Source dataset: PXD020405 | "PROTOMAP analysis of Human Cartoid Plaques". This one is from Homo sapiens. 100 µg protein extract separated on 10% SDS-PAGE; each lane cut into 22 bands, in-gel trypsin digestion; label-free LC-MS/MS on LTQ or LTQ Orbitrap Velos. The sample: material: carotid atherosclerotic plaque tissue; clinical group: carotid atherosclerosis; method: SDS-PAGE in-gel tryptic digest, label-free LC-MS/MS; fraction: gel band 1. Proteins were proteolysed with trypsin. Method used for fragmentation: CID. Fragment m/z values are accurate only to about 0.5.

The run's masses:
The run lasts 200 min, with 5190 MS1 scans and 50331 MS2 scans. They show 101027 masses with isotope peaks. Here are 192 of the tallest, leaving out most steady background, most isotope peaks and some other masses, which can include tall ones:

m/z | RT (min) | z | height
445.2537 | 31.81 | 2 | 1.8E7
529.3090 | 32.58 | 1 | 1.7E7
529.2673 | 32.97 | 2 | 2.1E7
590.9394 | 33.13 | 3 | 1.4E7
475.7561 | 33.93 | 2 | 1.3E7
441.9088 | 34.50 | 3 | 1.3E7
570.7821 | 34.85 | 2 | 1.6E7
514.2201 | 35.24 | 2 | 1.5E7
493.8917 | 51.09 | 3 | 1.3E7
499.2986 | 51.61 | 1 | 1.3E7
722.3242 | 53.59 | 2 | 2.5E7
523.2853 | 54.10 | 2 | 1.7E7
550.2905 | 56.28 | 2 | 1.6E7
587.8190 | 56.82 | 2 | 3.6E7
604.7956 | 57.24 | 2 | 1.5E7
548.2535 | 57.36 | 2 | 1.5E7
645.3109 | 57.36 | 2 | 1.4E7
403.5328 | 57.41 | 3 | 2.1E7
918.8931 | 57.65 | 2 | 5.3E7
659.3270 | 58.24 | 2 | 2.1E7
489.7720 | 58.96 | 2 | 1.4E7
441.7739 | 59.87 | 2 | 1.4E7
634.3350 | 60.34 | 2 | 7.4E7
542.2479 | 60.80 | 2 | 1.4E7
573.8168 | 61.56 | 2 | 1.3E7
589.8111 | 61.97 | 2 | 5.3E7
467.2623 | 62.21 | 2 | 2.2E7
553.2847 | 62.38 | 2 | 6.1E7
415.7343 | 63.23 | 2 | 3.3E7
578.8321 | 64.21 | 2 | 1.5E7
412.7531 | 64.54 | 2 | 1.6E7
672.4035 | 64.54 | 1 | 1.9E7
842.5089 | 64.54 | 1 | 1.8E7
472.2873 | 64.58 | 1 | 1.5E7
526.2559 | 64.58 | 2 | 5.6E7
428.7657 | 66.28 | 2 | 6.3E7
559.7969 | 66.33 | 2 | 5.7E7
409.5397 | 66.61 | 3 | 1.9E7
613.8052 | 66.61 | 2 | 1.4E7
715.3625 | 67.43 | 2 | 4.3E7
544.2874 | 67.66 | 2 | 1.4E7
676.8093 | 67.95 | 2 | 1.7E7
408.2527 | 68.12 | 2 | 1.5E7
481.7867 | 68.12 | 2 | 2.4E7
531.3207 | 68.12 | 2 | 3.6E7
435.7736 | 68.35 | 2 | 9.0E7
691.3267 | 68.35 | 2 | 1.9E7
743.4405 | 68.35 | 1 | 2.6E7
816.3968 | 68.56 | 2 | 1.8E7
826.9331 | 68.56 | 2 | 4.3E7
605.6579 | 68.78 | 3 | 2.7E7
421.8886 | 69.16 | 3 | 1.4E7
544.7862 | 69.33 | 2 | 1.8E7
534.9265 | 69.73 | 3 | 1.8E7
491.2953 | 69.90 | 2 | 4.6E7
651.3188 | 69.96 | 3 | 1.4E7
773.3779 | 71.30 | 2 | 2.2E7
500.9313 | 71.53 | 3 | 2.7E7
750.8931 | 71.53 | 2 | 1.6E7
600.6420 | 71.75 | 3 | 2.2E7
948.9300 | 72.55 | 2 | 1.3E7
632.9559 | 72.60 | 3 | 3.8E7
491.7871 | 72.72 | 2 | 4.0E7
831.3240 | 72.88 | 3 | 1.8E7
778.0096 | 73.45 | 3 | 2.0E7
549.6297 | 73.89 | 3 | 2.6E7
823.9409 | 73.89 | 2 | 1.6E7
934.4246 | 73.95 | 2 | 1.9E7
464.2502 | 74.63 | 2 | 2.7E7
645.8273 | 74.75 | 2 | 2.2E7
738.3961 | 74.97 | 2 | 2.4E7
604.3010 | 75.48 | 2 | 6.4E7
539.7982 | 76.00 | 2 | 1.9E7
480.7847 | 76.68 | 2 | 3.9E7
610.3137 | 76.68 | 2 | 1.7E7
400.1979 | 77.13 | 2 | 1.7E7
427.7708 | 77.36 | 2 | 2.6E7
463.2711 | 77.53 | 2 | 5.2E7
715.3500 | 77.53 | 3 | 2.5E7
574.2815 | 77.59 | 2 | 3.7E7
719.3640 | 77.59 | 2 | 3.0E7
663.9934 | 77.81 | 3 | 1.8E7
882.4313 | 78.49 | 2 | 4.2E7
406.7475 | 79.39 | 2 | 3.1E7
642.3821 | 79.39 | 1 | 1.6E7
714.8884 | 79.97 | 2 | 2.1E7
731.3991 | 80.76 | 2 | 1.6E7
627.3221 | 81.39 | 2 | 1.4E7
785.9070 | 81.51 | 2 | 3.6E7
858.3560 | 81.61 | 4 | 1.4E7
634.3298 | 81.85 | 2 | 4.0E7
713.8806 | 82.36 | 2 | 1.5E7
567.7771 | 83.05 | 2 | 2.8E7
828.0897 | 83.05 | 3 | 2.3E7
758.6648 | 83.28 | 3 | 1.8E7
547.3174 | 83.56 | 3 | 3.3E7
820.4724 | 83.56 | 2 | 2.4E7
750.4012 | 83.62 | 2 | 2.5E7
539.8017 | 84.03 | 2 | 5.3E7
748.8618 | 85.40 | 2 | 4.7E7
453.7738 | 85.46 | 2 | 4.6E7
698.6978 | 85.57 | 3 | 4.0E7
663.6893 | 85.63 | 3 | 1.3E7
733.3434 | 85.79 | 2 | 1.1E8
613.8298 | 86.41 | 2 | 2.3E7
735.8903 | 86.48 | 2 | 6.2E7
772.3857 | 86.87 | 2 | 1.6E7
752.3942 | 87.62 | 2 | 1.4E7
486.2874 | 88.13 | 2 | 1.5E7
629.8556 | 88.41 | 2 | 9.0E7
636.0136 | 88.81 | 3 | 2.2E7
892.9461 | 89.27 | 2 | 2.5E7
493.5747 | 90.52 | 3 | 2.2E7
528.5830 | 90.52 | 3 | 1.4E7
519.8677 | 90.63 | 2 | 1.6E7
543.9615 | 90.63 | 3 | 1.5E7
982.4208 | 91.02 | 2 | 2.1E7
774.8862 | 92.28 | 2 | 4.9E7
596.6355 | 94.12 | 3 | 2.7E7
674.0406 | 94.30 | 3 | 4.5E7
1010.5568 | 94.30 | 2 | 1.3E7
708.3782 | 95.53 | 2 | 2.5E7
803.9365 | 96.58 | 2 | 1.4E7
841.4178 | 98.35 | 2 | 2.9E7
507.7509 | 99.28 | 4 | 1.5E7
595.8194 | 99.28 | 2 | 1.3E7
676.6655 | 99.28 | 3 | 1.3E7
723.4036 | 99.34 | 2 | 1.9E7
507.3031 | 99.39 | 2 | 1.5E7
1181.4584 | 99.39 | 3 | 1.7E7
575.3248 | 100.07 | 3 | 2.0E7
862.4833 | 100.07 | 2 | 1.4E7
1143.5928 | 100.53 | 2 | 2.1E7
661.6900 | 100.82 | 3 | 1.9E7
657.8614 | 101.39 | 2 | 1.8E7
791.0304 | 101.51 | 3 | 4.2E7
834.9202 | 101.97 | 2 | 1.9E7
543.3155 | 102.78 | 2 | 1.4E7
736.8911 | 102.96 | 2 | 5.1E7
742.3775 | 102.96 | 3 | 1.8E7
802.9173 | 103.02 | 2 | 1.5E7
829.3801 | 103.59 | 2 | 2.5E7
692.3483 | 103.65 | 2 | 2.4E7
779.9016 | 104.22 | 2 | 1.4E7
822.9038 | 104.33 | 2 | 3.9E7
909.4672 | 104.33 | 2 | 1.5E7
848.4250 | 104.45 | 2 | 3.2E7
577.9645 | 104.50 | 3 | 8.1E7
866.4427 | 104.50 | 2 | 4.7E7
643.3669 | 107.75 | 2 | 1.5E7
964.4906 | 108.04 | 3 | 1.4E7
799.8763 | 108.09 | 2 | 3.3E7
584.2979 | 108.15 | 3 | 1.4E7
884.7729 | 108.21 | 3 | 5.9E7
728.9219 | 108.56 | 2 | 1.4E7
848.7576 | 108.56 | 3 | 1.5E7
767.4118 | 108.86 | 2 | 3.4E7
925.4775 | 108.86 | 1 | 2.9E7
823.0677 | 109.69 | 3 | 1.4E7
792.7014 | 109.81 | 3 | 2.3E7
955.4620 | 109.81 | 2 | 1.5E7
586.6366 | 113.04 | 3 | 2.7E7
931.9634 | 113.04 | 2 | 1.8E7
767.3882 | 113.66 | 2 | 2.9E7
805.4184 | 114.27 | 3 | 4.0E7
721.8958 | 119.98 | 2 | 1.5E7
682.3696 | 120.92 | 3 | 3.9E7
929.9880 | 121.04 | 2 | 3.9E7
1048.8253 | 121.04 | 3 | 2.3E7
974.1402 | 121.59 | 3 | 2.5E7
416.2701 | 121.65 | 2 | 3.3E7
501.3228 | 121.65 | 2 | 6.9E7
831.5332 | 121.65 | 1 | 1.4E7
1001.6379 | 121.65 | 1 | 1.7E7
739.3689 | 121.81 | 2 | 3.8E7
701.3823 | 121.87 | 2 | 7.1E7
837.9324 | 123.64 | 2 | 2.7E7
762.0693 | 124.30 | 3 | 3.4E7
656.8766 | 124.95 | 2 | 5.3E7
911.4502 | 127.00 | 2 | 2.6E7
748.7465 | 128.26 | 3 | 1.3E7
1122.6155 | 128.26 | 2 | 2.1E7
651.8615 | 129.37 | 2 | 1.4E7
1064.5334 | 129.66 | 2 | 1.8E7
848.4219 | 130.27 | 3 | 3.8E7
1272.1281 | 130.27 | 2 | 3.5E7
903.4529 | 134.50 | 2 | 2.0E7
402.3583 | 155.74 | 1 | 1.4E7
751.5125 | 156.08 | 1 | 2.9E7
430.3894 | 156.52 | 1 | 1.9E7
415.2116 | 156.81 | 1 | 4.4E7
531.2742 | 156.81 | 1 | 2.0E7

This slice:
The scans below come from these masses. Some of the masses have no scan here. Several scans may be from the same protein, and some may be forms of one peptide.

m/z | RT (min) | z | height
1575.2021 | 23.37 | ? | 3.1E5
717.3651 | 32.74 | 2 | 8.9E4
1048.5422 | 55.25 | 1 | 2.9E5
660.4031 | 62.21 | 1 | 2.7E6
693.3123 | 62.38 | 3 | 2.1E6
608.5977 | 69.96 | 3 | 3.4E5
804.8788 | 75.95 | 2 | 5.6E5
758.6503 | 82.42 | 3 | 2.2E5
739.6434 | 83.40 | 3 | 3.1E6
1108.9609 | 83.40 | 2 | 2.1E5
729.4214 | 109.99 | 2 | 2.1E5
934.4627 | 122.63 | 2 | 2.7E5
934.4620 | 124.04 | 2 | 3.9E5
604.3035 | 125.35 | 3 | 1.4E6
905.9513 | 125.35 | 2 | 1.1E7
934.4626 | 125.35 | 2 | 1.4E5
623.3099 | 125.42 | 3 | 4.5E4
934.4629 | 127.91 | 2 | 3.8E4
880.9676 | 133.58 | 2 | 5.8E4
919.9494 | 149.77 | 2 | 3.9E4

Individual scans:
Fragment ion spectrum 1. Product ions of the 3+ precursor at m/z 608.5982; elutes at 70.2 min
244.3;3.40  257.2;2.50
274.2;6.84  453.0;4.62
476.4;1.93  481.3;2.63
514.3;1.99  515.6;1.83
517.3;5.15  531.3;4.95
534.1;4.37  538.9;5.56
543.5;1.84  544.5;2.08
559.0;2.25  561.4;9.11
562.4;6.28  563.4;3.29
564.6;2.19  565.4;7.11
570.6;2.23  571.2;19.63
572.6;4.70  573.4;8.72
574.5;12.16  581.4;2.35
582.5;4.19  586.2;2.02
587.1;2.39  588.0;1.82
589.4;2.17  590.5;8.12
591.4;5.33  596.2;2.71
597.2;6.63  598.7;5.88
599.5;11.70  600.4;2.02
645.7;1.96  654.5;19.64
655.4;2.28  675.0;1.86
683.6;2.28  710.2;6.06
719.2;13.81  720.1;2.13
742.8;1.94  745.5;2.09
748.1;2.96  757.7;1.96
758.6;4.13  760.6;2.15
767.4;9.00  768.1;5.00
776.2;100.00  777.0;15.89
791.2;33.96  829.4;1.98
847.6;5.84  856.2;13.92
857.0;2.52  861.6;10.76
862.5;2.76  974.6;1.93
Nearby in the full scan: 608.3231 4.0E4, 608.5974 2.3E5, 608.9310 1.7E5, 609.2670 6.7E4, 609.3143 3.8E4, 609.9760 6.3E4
Peptide: LC[Carbamidomethyl]NEC[Carbamidomethyl]AD[Carbamidomethyl]GSFHLSTR (0.60); or LC[Carbamidomethyl]NEC[Carbamidomethyl]ADGSFH[Carbamidomethyl]LSTR (0.10); or something else (0.30)
These differ only in where the modification sits.
Protein: Basement membrane-specific heparan sulfate proteoglycan core protein (HSPG2, P98160), if the peptide is right
Peak annotations for the first candidate:
760.6 y_6
453.0 y_8 2+
538.9 y_9 2+
574.5 y_10 2+
654.5 y_11 2+
719.2 y_12 2+
776.2 y_13 2+
856.2 y_14 2+
571.2 y_14 3+
274.2 b_2
517.3 b_4

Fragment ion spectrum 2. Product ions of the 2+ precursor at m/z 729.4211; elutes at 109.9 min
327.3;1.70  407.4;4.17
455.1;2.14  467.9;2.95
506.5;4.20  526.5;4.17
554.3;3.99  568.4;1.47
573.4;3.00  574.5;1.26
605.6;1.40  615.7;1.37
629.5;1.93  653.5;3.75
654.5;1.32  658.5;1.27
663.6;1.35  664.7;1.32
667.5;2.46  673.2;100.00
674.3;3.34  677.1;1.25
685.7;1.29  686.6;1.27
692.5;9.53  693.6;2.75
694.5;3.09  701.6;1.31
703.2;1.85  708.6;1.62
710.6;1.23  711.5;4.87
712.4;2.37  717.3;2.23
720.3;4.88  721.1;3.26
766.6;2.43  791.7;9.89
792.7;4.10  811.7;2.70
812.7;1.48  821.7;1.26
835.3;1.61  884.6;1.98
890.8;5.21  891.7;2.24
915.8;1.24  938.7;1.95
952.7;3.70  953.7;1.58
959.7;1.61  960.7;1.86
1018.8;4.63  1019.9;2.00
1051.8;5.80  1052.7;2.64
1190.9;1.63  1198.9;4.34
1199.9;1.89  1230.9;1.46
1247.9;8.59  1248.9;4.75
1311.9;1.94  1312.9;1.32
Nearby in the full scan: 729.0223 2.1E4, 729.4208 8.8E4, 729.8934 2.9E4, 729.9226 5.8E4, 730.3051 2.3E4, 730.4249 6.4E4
Peptide: IPGD[Carbamidomethyl]QVVSVVFIK (0.85); or something else (0.15)
Protein: Basement membrane-specific heparan sulfate proteoglycan core protein (HSPG2, P98160)
Peak annotations:
407.4 y_3
506.5 y_4
605.6 y_5
692.5 y_6
791.7 y_7
890.8 y_8
1018.8 y_9
1247.9 y_11
673.2 y_12 2+
667.5 b_6
766.6 b_7
952.7 b_9
1051.8 b_10
1198.9 b_11
693.6 y_6 13C
792.7 y_7 13C
891.7 y_8 13C
953.7 b_9 13C
1019.9 y_9 13C
1052.7 b_10 13C
1199.9 b_11 13C
1248.9 y_11 13C

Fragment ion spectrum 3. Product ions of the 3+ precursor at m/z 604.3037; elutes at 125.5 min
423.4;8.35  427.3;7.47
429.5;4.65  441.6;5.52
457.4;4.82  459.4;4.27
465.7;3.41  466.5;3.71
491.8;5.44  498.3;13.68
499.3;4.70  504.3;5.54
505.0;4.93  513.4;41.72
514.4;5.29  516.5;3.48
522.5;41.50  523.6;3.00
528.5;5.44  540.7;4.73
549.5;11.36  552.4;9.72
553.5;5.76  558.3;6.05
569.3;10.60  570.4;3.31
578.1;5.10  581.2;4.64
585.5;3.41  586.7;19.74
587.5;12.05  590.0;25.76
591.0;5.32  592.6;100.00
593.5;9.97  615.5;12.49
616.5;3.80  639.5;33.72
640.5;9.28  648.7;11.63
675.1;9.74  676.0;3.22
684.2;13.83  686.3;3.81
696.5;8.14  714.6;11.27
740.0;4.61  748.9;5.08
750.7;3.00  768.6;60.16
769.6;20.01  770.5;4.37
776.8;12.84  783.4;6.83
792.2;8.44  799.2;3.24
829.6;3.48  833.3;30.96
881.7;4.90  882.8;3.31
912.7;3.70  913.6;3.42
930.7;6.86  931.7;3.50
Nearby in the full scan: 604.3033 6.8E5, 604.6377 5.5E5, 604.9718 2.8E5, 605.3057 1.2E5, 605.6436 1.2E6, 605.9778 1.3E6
Peptide: EVSEAVVDTLESEYLK (0.99)
Protein: Basement membrane-specific heparan sulfate proteoglycan core protein (HSPG2, P98160)
Peak annotations:
423.4 y_3
552.4 y_4
639.5 y_5
768.6 y_6
549.5 y_9 2+
648.7 y_11 2+
684.2 y_12 2+
792.2 y_14 2+
615.5 b_6
714.6 b_7
829.6 b_8
522.5 b_10 2+
776.8 b_14 2+
833.3 b_15 2+
590.0 y_10-H2O 2+
675.1 y_12-H2O 2+
427.3 b_4-H2O
498.3 b_5-H2O
696.5 b_7-H2O
513.4 b_10-H2O 2+
499.3 b_5-H2O 13C
616.5 b_6 13C
640.5 y_5 13C
769.6 y_6 13C

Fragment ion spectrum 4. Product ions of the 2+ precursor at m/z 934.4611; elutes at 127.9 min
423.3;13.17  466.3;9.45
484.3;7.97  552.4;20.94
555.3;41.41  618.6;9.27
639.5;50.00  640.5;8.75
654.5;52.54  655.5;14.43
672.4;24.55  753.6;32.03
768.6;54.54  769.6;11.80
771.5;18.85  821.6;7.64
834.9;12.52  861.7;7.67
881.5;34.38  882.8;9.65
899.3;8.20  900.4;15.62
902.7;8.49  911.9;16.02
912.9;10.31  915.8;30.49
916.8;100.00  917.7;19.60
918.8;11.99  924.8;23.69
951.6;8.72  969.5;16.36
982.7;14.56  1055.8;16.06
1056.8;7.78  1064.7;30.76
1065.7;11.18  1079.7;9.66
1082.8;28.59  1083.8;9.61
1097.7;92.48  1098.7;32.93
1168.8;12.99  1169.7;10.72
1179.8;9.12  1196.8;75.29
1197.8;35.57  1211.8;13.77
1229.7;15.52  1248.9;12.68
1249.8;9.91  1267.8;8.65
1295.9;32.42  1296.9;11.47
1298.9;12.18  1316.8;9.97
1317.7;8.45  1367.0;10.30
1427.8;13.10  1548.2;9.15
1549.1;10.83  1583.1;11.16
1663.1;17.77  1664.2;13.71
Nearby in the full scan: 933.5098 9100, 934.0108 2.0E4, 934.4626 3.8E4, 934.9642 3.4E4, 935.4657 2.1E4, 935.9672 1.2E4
Peptide: E[Carbamidomethyl]VSEAVVDTLESEYLK (0.40); or EVSE[Carbamidomethyl]AVVDTLESEYLK (0.30); or something else (0.30)
These differ only in where the modification sits.
Protein: Basement membrane-specific heparan sulfate proteoglycan core protein (HSPG2, P98160), if the peptide is right
Peak annotations for the first candidate:
423.3 y_3
552.4 y_4
639.5 y_5
768.6 y_6
881.5 y_7
982.7 y_8
1097.7 y_9
1196.8 y_10
1295.9 y_11
1367.0 y_12
672.4 b_6
771.5 b_7
1229.7 b_11
1316.8 b_12
861.7 b_15 2+
1079.7 y_9-H2O
484.3 b_4-H2O
555.3 b_5-H2O
654.5 b_6-H2O
753.6 b_7-H2O
969.5 b_9-H2O
1082.8 b_10-H2O
1211.8 b_11-H2O
1427.8 b_13-H2O
640.5 y_5 13C
655.5 b_6-H2O 13C
769.6 y_6 13C
1083.8 b_10-H2O 13C
1098.7 y_9 13C
1197.8 y_10 13C
1296.9 y_11 13C
1317.7 b_12 13C

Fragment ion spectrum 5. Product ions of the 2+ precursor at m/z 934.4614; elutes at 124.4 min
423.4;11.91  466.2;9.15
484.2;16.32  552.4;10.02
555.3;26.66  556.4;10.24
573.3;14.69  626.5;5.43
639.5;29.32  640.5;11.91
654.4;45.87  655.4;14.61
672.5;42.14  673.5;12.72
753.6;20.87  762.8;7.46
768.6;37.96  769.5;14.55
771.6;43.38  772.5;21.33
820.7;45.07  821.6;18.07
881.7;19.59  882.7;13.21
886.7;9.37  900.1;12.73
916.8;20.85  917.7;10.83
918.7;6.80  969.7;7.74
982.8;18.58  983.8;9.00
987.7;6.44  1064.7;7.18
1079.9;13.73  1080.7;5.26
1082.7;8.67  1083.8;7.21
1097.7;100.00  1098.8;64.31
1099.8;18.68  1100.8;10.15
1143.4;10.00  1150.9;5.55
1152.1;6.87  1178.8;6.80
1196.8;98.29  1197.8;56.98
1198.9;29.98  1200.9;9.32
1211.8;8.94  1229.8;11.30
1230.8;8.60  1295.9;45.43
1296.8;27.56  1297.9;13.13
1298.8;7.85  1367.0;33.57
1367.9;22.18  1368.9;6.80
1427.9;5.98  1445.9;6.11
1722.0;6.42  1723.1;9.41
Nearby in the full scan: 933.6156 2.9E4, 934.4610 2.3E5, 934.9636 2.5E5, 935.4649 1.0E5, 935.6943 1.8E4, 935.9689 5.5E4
Compared with scan 3, this peptide measures about 57.02 Da heavier. Recurring here: that scan's y_3, y_4, y_5 and y_6. Shifted by that mass, divided by the ion's charge: scan 3's b_6 to 672.5, b_7 to 771.6, b_8 to 886.7, y_14 2+ to 820.7.
Peptide: EVSE[Carbamidomethyl]AVVDTLESEYLK (0.65); or E[Carbamidomethyl]VSEAVVDTLESEYLK (0.10); or something else (0.25)
These differ only in where the modification sits.
Protein: Basement membrane-specific heparan sulfate proteoglycan core protein (HSPG2, P98160), if the peptide is right
Peak annotations for the first candidate:
423.4 y_3
552.4 y_4
639.5 y_5
768.6 y_6
881.7 y_7
982.8 y_8
1097.7 y_9
1196.8 y_10
1295.9 y_11
1367.0 y_12
820.7 y_14 2+
672.5 b_6
771.6 b_7
886.7 b_8
987.7 b_9
1229.8 b_11
1445.9 b_13
1178.8 y_10-H2O
484.2 b_4-H2O
555.3 b_5-H2O
654.4 b_6-H2O
753.6 b_7-H2O
969.7 b_9-H2O
1082.7 b_10-H2O
1211.8 b_11-H2O
1427.9 b_13-H2O
556.4 b_5-H2O 13C
640.5 y_5 13C
655.4 b_6-H2O 13C
673.5 b_6 13C
769.5 y_6 13C
772.5 b_7 13C
882.7 y_7 13C
983.8 y_8 13C
1083.8 b_10-H2O 13C
1098.8 y_9 13C
1197.8 y_10 13C
1230.8 b_11 13C
1296.8 y_11 13C
1367.9 y_12 13C

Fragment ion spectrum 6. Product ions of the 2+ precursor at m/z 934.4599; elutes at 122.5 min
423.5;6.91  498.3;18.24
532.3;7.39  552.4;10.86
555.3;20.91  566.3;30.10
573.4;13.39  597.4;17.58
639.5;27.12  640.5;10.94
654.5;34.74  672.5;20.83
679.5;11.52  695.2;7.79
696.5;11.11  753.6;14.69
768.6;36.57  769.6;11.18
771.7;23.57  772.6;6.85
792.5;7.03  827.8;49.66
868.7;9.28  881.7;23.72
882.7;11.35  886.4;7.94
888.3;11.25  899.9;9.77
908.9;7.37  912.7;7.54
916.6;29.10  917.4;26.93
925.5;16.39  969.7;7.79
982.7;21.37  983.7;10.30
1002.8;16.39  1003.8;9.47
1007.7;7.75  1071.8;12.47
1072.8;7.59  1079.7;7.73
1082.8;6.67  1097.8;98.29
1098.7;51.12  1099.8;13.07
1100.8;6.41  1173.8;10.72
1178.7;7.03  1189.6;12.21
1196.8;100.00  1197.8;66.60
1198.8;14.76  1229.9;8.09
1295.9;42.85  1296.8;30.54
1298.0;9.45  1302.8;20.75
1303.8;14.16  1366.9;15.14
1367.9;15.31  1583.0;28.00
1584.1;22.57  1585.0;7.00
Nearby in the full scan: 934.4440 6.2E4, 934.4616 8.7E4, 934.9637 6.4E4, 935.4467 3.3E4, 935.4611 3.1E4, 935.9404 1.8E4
Peptide: E[Carbamidomethyl]VSEAVVDTLESEYLK (0.40); or EVSE[Carbamidomethyl]AVVDTLESEYLK (0.25); or [Carbamidomethyl]-EVSEAVVDTLESEYLK (0.10); or something else (0.25)
These differ only in where the modification sits.
Protein: Basement membrane-specific heparan sulfate proteoglycan core protein (HSPG2, P98160), if the peptide is right
Peak annotations for the first candidate:
423.5 y_3
552.4 y_4
639.5 y_5
768.6 y_6
881.7 y_7
982.7 y_8
1097.8 y_9
1196.8 y_10
1295.9 y_11
1366.9 y_12
1583.0 y_14
573.4 b_5
672.5 b_6
771.7 b_7
1229.9 b_11
1079.7 y_9-H2O
1178.7 y_10-H2O
654.5 b_6-H2O
753.6 b_7-H2O
868.7 b_8-H2O
969.7 b_9-H2O
1082.8 b_10-H2O
925.5 parent-H2O 2+
640.5 y_5 13C
769.6 y_6 13C
772.6 b_7 13C
882.7 y_7 13C
983.7 y_8 13C
1098.7 y_9 13C
1197.8 y_10 13C
1296.8 y_11 13C
1367.9 y_12 13C
1584.1 y_14 13C

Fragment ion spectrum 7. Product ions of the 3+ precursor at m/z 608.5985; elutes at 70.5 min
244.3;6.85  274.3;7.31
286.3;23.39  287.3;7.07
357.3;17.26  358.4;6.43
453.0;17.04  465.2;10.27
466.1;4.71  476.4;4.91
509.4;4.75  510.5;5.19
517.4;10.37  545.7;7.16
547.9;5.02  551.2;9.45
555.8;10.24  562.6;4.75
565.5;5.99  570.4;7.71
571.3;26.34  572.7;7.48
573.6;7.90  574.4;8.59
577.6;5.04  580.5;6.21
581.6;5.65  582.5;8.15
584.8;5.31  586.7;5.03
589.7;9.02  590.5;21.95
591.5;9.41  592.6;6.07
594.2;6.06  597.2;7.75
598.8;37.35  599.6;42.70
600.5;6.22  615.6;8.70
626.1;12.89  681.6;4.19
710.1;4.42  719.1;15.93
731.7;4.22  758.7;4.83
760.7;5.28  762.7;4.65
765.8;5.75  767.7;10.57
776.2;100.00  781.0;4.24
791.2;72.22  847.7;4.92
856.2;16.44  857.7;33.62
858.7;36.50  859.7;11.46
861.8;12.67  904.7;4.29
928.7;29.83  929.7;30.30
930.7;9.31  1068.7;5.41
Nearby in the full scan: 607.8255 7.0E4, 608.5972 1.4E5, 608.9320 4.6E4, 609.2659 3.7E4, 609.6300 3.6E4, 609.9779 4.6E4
Peptide: LC[Carbamidomethyl]NE[Carbamidomethyl]C[Carbamidomethyl]ADGSFHLSTR (0.70); or something else (0.30)
Protein: Basement membrane-specific heparan sulfate proteoglycan core protein (HSPG2, P98160), if the peptide is right
Peak annotations:
476.4 y_4
453.0 y_8 2+
510.5 y_9 2+
626.1 y_11 2+
719.1 y_12 2+
776.2 y_13 2+
856.2 y_14 2+
571.3 y_14 3+
274.3 b_2
574.4 b_4

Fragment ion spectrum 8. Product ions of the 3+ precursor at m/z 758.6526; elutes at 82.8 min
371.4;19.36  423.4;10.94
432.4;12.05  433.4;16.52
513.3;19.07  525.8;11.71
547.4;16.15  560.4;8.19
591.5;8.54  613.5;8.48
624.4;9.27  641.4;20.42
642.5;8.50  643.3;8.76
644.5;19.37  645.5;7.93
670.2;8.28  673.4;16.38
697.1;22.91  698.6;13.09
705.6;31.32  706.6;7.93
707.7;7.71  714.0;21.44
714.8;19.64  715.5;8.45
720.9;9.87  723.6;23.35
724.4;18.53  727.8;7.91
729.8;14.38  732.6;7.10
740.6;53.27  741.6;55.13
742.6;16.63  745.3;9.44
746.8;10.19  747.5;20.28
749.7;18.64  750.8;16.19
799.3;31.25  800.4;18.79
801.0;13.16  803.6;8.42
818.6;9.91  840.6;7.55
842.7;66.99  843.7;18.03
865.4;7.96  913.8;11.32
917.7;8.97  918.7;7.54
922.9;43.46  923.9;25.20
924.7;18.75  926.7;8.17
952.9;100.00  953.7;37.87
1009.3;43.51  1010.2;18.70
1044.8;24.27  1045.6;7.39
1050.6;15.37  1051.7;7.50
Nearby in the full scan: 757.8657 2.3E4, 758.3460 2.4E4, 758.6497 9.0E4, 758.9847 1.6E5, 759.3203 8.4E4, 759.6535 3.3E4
Peptide: C[Carbamidomethyl]PIGYSGLSC[Carbamidomethyl]ESC[Carbamidomethyl]D[Carbamidomethyl]AHFTR (0.55); or C[Carbamidomethyl]PIGYSGLSC[Carbamidomethyl]ESC[Carbamidomethyl]DAH[Carbamidomethyl]FTR (0.10); or something else (0.35)
These differ only in where the modification sits.
Protein: Basement membrane-specific heparan sulfate proteoglycan core protein (HSPG2, P98160), if the peptide is right
Peak annotations for the first candidate:
423.4 y_3
560.4 y_4
803.6 y_6
670.2 y_10 2+
714.0 y_11 2+
799.3 y_13 2+
842.7 y_14 2+
952.9 y_16 2+
1009.3 y_17 2+
705.6 y_18 3+
926.7 b_16 2+
1050.6 b_18 2+ or y_8

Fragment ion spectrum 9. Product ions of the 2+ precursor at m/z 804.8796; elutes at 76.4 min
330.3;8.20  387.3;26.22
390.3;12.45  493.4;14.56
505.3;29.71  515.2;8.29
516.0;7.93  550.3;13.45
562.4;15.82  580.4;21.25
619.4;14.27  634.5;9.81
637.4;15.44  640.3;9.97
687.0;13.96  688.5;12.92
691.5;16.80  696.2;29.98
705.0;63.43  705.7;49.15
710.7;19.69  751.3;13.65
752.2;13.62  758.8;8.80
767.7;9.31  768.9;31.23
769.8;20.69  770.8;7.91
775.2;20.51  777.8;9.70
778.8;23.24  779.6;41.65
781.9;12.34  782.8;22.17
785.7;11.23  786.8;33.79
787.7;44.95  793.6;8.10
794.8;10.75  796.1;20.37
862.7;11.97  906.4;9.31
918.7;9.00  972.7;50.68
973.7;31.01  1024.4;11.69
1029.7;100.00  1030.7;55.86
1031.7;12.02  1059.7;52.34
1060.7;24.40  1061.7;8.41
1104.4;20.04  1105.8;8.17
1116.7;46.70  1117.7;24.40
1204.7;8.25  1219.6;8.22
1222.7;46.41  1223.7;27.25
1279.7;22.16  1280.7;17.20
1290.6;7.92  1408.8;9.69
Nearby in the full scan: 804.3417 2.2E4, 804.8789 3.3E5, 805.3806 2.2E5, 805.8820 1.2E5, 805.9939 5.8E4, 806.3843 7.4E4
Peptide: no reliable match

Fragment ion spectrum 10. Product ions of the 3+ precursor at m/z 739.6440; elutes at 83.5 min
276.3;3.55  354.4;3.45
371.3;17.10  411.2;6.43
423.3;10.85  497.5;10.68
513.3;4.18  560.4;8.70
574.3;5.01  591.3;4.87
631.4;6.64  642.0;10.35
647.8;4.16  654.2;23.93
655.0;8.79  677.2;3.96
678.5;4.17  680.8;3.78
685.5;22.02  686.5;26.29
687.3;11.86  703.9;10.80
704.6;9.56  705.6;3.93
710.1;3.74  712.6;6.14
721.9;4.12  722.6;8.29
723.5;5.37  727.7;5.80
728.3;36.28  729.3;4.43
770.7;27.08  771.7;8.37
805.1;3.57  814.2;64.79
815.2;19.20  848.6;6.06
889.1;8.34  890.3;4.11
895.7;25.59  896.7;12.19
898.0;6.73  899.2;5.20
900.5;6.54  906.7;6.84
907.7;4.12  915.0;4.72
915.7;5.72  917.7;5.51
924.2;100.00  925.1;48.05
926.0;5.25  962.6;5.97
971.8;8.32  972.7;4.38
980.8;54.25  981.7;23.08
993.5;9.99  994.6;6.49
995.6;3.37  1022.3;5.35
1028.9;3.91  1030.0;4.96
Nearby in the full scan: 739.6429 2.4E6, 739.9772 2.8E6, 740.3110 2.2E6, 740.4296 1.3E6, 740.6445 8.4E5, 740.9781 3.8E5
Peptide: C[Carbamidomethyl]PIGYSGLSC[Carbamidomethyl]ESC[Carbamidomethyl]DAHFTR (0.99)
Protein: Basement membrane-specific heparan sulfate proteoglycan core protein (HSPG2, P98160)
Peak annotations:
276.3 y_2
423.3 y_3
560.4 y_4
631.4 y_5
993.5 y_8
497.5 y_8 2+
642.0 y_10 2+
685.5 y_11 2+
770.7 y_13 2+
814.2 y_14 2+
895.7 y_15 2+
924.2 y_16 2+
980.8 y_17 2+
654.2 y_17 3+
686.5 y_18 3+
371.3 b_3
591.3 b_5
678.5 b_6
848.6 b_8
898.0 b_16 2+
889.1 b_16-H2O 2+
971.8 b_17 2+ or y_17-H2O 2+
994.6 y_8 13C

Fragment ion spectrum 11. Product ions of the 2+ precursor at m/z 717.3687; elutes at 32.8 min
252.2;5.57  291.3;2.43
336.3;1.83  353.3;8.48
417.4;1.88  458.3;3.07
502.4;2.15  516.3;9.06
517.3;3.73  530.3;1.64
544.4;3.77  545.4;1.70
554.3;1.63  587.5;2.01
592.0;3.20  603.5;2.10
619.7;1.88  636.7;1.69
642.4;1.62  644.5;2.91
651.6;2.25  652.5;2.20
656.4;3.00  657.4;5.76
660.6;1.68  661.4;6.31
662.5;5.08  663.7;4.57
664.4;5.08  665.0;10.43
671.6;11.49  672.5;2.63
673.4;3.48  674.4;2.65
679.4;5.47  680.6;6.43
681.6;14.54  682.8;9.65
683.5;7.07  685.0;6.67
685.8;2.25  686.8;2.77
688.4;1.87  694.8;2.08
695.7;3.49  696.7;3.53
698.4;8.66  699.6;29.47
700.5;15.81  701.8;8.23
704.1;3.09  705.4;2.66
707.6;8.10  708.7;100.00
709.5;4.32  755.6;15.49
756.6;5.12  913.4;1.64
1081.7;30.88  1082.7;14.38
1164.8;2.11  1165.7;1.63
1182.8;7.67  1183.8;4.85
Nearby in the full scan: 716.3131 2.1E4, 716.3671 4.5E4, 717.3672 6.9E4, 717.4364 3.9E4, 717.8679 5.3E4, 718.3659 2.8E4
Peptide: GH[Carbamidomethyl]TPTQPGALNQR (0.45); or [Carbamidomethyl]-GHTPTQPGALNQR (0.20); or something else (0.35)
These differ only in where the modification sits.
Protein: Basement membrane-specific heparan sulfate proteoglycan core protein (HSPG2, P98160), if the peptide is right
Peak annotations for the first candidate:
417.4 y_3
755.6 y_7
1081.7 y_10
1182.8 y_11
592.0 y_11 2+
252.2 b_2
353.3 b_3
679.4 b_6
1164.8 y_11-H2O
661.4 b_6-H2O
708.7 parent-H2O 2+
756.6 y_7 13C
1082.7 y_10 13C
1183.8 y_11 13C

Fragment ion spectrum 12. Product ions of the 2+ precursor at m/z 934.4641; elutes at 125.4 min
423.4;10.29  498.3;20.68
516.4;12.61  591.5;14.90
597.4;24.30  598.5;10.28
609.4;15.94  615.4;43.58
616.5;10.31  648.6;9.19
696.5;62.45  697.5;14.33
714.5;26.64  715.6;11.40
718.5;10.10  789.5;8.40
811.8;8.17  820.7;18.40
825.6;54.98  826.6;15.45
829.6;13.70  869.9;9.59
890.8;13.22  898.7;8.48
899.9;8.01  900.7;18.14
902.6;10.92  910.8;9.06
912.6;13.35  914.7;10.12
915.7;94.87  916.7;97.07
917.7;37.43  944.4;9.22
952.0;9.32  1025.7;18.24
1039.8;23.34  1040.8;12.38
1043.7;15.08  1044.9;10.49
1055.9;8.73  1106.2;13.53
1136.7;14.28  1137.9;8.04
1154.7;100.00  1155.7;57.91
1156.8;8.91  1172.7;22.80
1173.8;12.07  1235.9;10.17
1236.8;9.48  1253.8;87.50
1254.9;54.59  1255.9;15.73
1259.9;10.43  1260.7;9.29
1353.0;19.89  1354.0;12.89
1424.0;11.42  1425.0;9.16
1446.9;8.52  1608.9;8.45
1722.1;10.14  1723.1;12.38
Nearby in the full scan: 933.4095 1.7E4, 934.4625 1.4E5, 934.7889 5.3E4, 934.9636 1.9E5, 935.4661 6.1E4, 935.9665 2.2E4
Compared with scan 3, the neutral mass is about 57.02 Da heavier. Shared peaks include that scan's b_6, b_7, b_8 and y_3. Shifted by that mass, divided by the ion's charge: that scan's y_4 to 609.4, y_5 to 696.5, y_6 to 825.6, y_14 2+ to 820.7.
Peptide: EVSEAVVDTLESE[Carbamidomethyl]YLK (0.90)
Protein: Basement membrane-specific heparan sulfate proteoglycan core protein (HSPG2, P98160)
Peak annotations:
423.4 y_3
609.4 y_4
696.5 y_5
825.6 y_6
1039.8 y_8
1154.7 y_9
1253.8 y_10
1424.0 y_12
820.7 y_14 2+
516.4 b_5
615.4 b_6
714.5 b_7
829.6 b_8
1043.7 b_10
1172.7 b_11
1259.9 b_12
1608.9 b_14
591.5 y_4-H2O
1136.7 y_9-H2O
498.3 b_5-H2O
597.4 b_6-H2O
912.6 b_9-H2O
1025.7 b_10-H2O
902.6 a_9
1722.1 b_15 or y_15-NH3
598.5 b_6-H2O 13C
616.5 b_6 13C
697.5 y_5 13C
715.6 b_7 13C
826.6 y_6 13C
1040.8 y_8 13C
1044.9 b_10 13C
1137.9 y_9-H2O 13C
1155.7 y_9 13C
1173.8 b_11 13C
1254.9 y_10 13C
1260.7 b_12 13C
1425.0 y_12 13C

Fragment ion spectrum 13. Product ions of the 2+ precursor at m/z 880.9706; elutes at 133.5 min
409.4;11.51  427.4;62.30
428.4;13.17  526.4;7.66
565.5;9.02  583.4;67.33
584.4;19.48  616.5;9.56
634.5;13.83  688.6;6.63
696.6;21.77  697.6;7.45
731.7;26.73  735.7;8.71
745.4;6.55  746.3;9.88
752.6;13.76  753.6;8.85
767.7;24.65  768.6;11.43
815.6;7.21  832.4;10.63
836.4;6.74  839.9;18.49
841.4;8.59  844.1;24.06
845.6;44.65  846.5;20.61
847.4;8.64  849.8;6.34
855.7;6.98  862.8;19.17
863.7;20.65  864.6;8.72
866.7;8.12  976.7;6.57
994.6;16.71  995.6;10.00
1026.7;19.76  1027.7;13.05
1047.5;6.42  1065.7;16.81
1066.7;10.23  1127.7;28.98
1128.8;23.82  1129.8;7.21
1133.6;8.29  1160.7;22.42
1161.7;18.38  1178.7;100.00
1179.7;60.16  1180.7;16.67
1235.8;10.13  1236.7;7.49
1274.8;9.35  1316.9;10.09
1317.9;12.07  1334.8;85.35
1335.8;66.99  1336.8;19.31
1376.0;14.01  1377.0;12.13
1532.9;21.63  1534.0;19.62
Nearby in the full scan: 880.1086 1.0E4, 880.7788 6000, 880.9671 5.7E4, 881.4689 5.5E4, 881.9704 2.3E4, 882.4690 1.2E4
Peptide: GQTVTFTC[Carbamidomethyl]VAIGVPTPI (0.99)
Protein: Basement membrane-specific heparan sulfate proteoglycan core protein (HSPG2, P98160)
Peak annotations:
427.4 y_4
526.4 y_5
583.4 y_6
696.6 y_7
767.7 y_8
866.7 y_9
1026.7 y_10
1127.7 y_11
1274.8 y_12
1376.0 y_13
634.5 b_6
994.6 b_9
1065.7 b_10
1178.7 b_11
1235.8 b_12
1334.8 b_13
1532.9 b_15
409.4 y_4-H2O
565.5 y_6-H2O
616.5 b_6-H2O
976.7 b_9-H2O
1047.5 b_10-H2O
1160.7 b_11-H2O
1316.9 b_13-H2O
1317.9 b_13-NH3
428.4 y_4 13C
584.4 y_6 13C
697.6 y_7 13C
768.6 y_8 13C
995.6 b_9 13C
1027.7 y_10 13C
1066.7 b_10 13C
1128.8 y_11 13C
1179.7 b_11 13C
1236.7 b_12 13C
1335.8 b_13 13C
1377.0 y_13 13C
1534.0 b_15 13C

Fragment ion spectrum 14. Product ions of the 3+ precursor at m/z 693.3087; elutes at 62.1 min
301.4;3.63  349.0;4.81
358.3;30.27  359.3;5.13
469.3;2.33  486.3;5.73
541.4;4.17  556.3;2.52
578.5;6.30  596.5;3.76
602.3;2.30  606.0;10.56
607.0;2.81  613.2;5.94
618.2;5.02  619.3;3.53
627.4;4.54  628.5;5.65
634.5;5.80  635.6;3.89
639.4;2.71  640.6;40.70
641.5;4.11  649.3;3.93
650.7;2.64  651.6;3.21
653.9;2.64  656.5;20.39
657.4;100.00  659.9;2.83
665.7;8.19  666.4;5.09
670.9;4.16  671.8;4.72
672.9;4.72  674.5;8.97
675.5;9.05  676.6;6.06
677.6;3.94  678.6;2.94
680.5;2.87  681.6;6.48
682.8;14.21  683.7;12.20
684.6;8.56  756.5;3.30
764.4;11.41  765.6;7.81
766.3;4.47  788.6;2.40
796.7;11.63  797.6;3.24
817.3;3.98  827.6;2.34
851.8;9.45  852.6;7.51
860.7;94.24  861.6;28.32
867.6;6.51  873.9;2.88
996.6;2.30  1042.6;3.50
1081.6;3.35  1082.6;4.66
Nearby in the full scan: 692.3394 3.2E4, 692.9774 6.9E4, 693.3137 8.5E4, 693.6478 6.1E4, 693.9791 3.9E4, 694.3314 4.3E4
Peptide: R[Deamidated]C[Carbamidomethyl]ESC[Carbamidomethyl]APGYEGNPIQPGGK (0.35); or something else (0.65)
Protein: Basement membrane-specific heparan sulfate proteoglycan core protein (HSPG2, P98160), if the peptide is right
Peak annotations:
358.3 y_4
486.3 y_5
867.6 y_9
996.6 y_10
657.4 y_13 2+
1082.6 b_9
796.7 b_14 2+
860.7 b_15 2+
682.8 b_12-H2O 2+
851.8 b_15-H2O 2+
359.3 y_4 13C

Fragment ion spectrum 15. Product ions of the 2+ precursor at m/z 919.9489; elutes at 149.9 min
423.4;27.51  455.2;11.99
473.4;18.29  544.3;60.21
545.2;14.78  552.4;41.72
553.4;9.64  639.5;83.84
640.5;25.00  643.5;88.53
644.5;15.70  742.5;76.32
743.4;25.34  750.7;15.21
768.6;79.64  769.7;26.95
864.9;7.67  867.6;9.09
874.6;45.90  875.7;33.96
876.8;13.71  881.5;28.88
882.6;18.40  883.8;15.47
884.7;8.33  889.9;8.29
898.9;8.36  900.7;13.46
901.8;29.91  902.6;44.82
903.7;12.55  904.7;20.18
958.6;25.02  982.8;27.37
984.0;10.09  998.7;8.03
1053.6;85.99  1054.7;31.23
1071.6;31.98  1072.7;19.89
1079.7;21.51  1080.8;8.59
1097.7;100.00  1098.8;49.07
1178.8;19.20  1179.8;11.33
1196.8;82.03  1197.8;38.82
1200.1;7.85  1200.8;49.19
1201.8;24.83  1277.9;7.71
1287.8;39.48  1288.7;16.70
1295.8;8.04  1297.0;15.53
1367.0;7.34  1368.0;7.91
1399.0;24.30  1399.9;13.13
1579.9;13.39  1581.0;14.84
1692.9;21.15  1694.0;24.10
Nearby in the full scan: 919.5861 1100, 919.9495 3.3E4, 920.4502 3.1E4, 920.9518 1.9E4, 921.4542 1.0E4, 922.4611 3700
Against scan 3, this peptide measures about 27.99 Da heavier. Shared peaks include scan 3's y_3, y_4, y_5 and y_6. Moved by the same mass: that scan's b_6 to 643.5, b_7 to 742.5.
Peptide: [Formyl]-EVSEAVVDTLESEYLK (0.90)
Protein: Basement membrane-specific heparan sulfate proteoglycan core protein (HSPG2, P98160)
Peak annotations:
423.4 y_3
552.4 y_4
639.5 y_5
768.6 y_6
881.5 y_7
982.8 y_8
1097.7 y_9
1196.8 y_10
1295.8 y_11
1367.0 y_12
473.4 b_4
544.3 b_5
643.5 b_6
742.5 b_7
958.6 b_9
1071.6 b_10
1200.8 b_11
1287.8 b_12
1579.9 b_14
1692.9 b_15
1079.7 y_9-H2O
1178.8 y_10-H2O
1277.9 y_11-H2O
1053.6 b_10-H2O
545.2 b_5 13C
553.4 y_4 13C
640.5 y_5 13C
644.5 b_6 13C
743.4 b_7 13C
769.7 y_6 13C
882.6 y_7 13C
984.0 y_8 13C
1054.7 b_10-H2O 13C
1072.7 b_10 13C
1080.8 y_9-H2O 13C
1098.8 y_9 13C
1179.8 y_10-H2O 13C
1197.8 y_10 13C
1201.8 b_11 13C
1288.7 b_12 13C
1581.0 b_14 13C
1694.0 b_15 13C

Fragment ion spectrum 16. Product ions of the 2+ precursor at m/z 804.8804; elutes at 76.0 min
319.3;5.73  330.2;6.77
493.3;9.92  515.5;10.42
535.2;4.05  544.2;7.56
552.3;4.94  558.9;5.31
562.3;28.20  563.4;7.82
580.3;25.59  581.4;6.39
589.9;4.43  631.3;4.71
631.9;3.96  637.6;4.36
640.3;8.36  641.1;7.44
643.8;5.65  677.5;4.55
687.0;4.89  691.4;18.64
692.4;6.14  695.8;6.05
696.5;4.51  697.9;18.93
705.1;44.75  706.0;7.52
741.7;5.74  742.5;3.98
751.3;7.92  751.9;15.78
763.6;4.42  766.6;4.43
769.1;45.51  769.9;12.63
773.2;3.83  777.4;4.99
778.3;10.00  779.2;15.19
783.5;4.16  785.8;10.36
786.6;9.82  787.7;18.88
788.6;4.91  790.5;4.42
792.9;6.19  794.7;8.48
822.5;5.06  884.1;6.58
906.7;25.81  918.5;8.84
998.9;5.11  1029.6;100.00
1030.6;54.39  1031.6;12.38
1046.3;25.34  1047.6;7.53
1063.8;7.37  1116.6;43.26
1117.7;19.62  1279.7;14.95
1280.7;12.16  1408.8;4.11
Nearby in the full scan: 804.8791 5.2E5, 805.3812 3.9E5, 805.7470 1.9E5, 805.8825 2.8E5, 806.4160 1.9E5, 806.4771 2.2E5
Peptide: SIEYSPQLED[Carbamidomethyl]AGSR (0.70); or something else (0.30)
Protein: Basement membrane-specific heparan sulfate proteoglycan core protein (HSPG2, P98160), if the peptide is right
Peak annotations:
319.3 y_3
691.4 y_6
1029.6 y_9
515.5 y_9 2+
1116.6 y_10
558.9 y_10 2+
1279.7 y_11
640.3 y_11 2+
1408.8 y_12
705.1 y_12 2+
330.2 b_3
493.3 b_4
580.3 b_5
677.5 b_6
918.5 b_8
1047.6 b_9
544.2 y_5-H2O
552.3 a_5
777.4 a_7
562.3 y_5 or b_5-H2O
581.4 b_5 13C
692.4 y_6 13C
1030.6 y_9 13C
1117.7 y_10 13C
1280.7 y_11 13C

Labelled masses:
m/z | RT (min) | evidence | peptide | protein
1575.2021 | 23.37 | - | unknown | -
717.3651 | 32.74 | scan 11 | GH[Carbamidomethyl]TPTQPGALNQR (only a guess) | HSPG2, if the peptide is right
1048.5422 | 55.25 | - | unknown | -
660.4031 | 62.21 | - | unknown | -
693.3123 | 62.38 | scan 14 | R[Deamidated]C[Carbamidomethyl]ESC[Carbamidomethyl]APGYEGNPIQPGGK (only a guess) | HSPG2, if the peptide is right
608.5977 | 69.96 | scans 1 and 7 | LC[Carbamidomethyl]NE[Carbamidomethyl]C[Carbamidomethyl]ADGSFHLSTR (uncertain) | HSPG2, if the peptide is right
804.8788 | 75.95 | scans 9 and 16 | SIEYSPQLED[Carbamidomethyl]AGSR (uncertain) | HSPG2, if the peptide is right
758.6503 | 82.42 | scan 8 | C[Carbamidomethyl]PIGYSGLSC[Carbamidomethyl]ESC[Carbamidomethyl]D[Carbamidomethyl]AHFTR (uncertain) | HSPG2, if the peptide is right
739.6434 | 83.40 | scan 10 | C[Carbamidomethyl]PIGYSGLSC[Carbamidomethyl]ESC[Carbamidomethyl]DAHFTR | HSPG2
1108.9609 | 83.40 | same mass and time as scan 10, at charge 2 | C[Carbamidomethyl]PIGYSGLSC[Carbamidomethyl]ESC[Carbamidomethyl]DAHFTR | HSPG2
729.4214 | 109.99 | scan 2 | IPGD[Carbamidomethyl]QVVSVVFIK | HSPG2
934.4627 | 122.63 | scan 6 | E[Carbamidomethyl]VSEAVVDTLESEYLK (only a guess) | HSPG2, if the peptide is right
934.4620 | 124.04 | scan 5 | EVSE[Carbamidomethyl]AVVDTLESEYLK (uncertain) | HSPG2, if the peptide is right
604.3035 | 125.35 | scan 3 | EVSEAVVDTLESEYLK | HSPG2
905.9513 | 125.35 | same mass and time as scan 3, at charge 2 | EVSEAVVDTLESEYLK | HSPG2
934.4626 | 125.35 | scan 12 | EVSEAVVDTLESE[Carbamidomethyl]YLK | HSPG2
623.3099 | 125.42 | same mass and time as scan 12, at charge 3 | EVSEAVVDTLESE[Carbamidomethyl]YLK | HSPG2
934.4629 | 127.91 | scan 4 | E[Carbamidomethyl]VSEAVVDTLESEYLK (only a guess) | HSPG2, if the peptide is right
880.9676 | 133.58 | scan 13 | GQTVTFTC[Carbamidomethyl]VAIGVPTPI | HSPG2
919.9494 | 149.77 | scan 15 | [Formyl]-EVSEAVVDTLESEYLK | HSPG2

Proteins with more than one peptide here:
- Scans 2, 3, 10, 12, 13 and 15: 4 peptides of Basement membrane-specific heparan sulfate proteoglycan core protein (HSPG2, P98160). These scans cover residues 110-138, 421-437 and 733-751 of its 4391 residues. Scans 1, 4, 5, 6, 7, 8, 11, 14 and 16 may belong here too.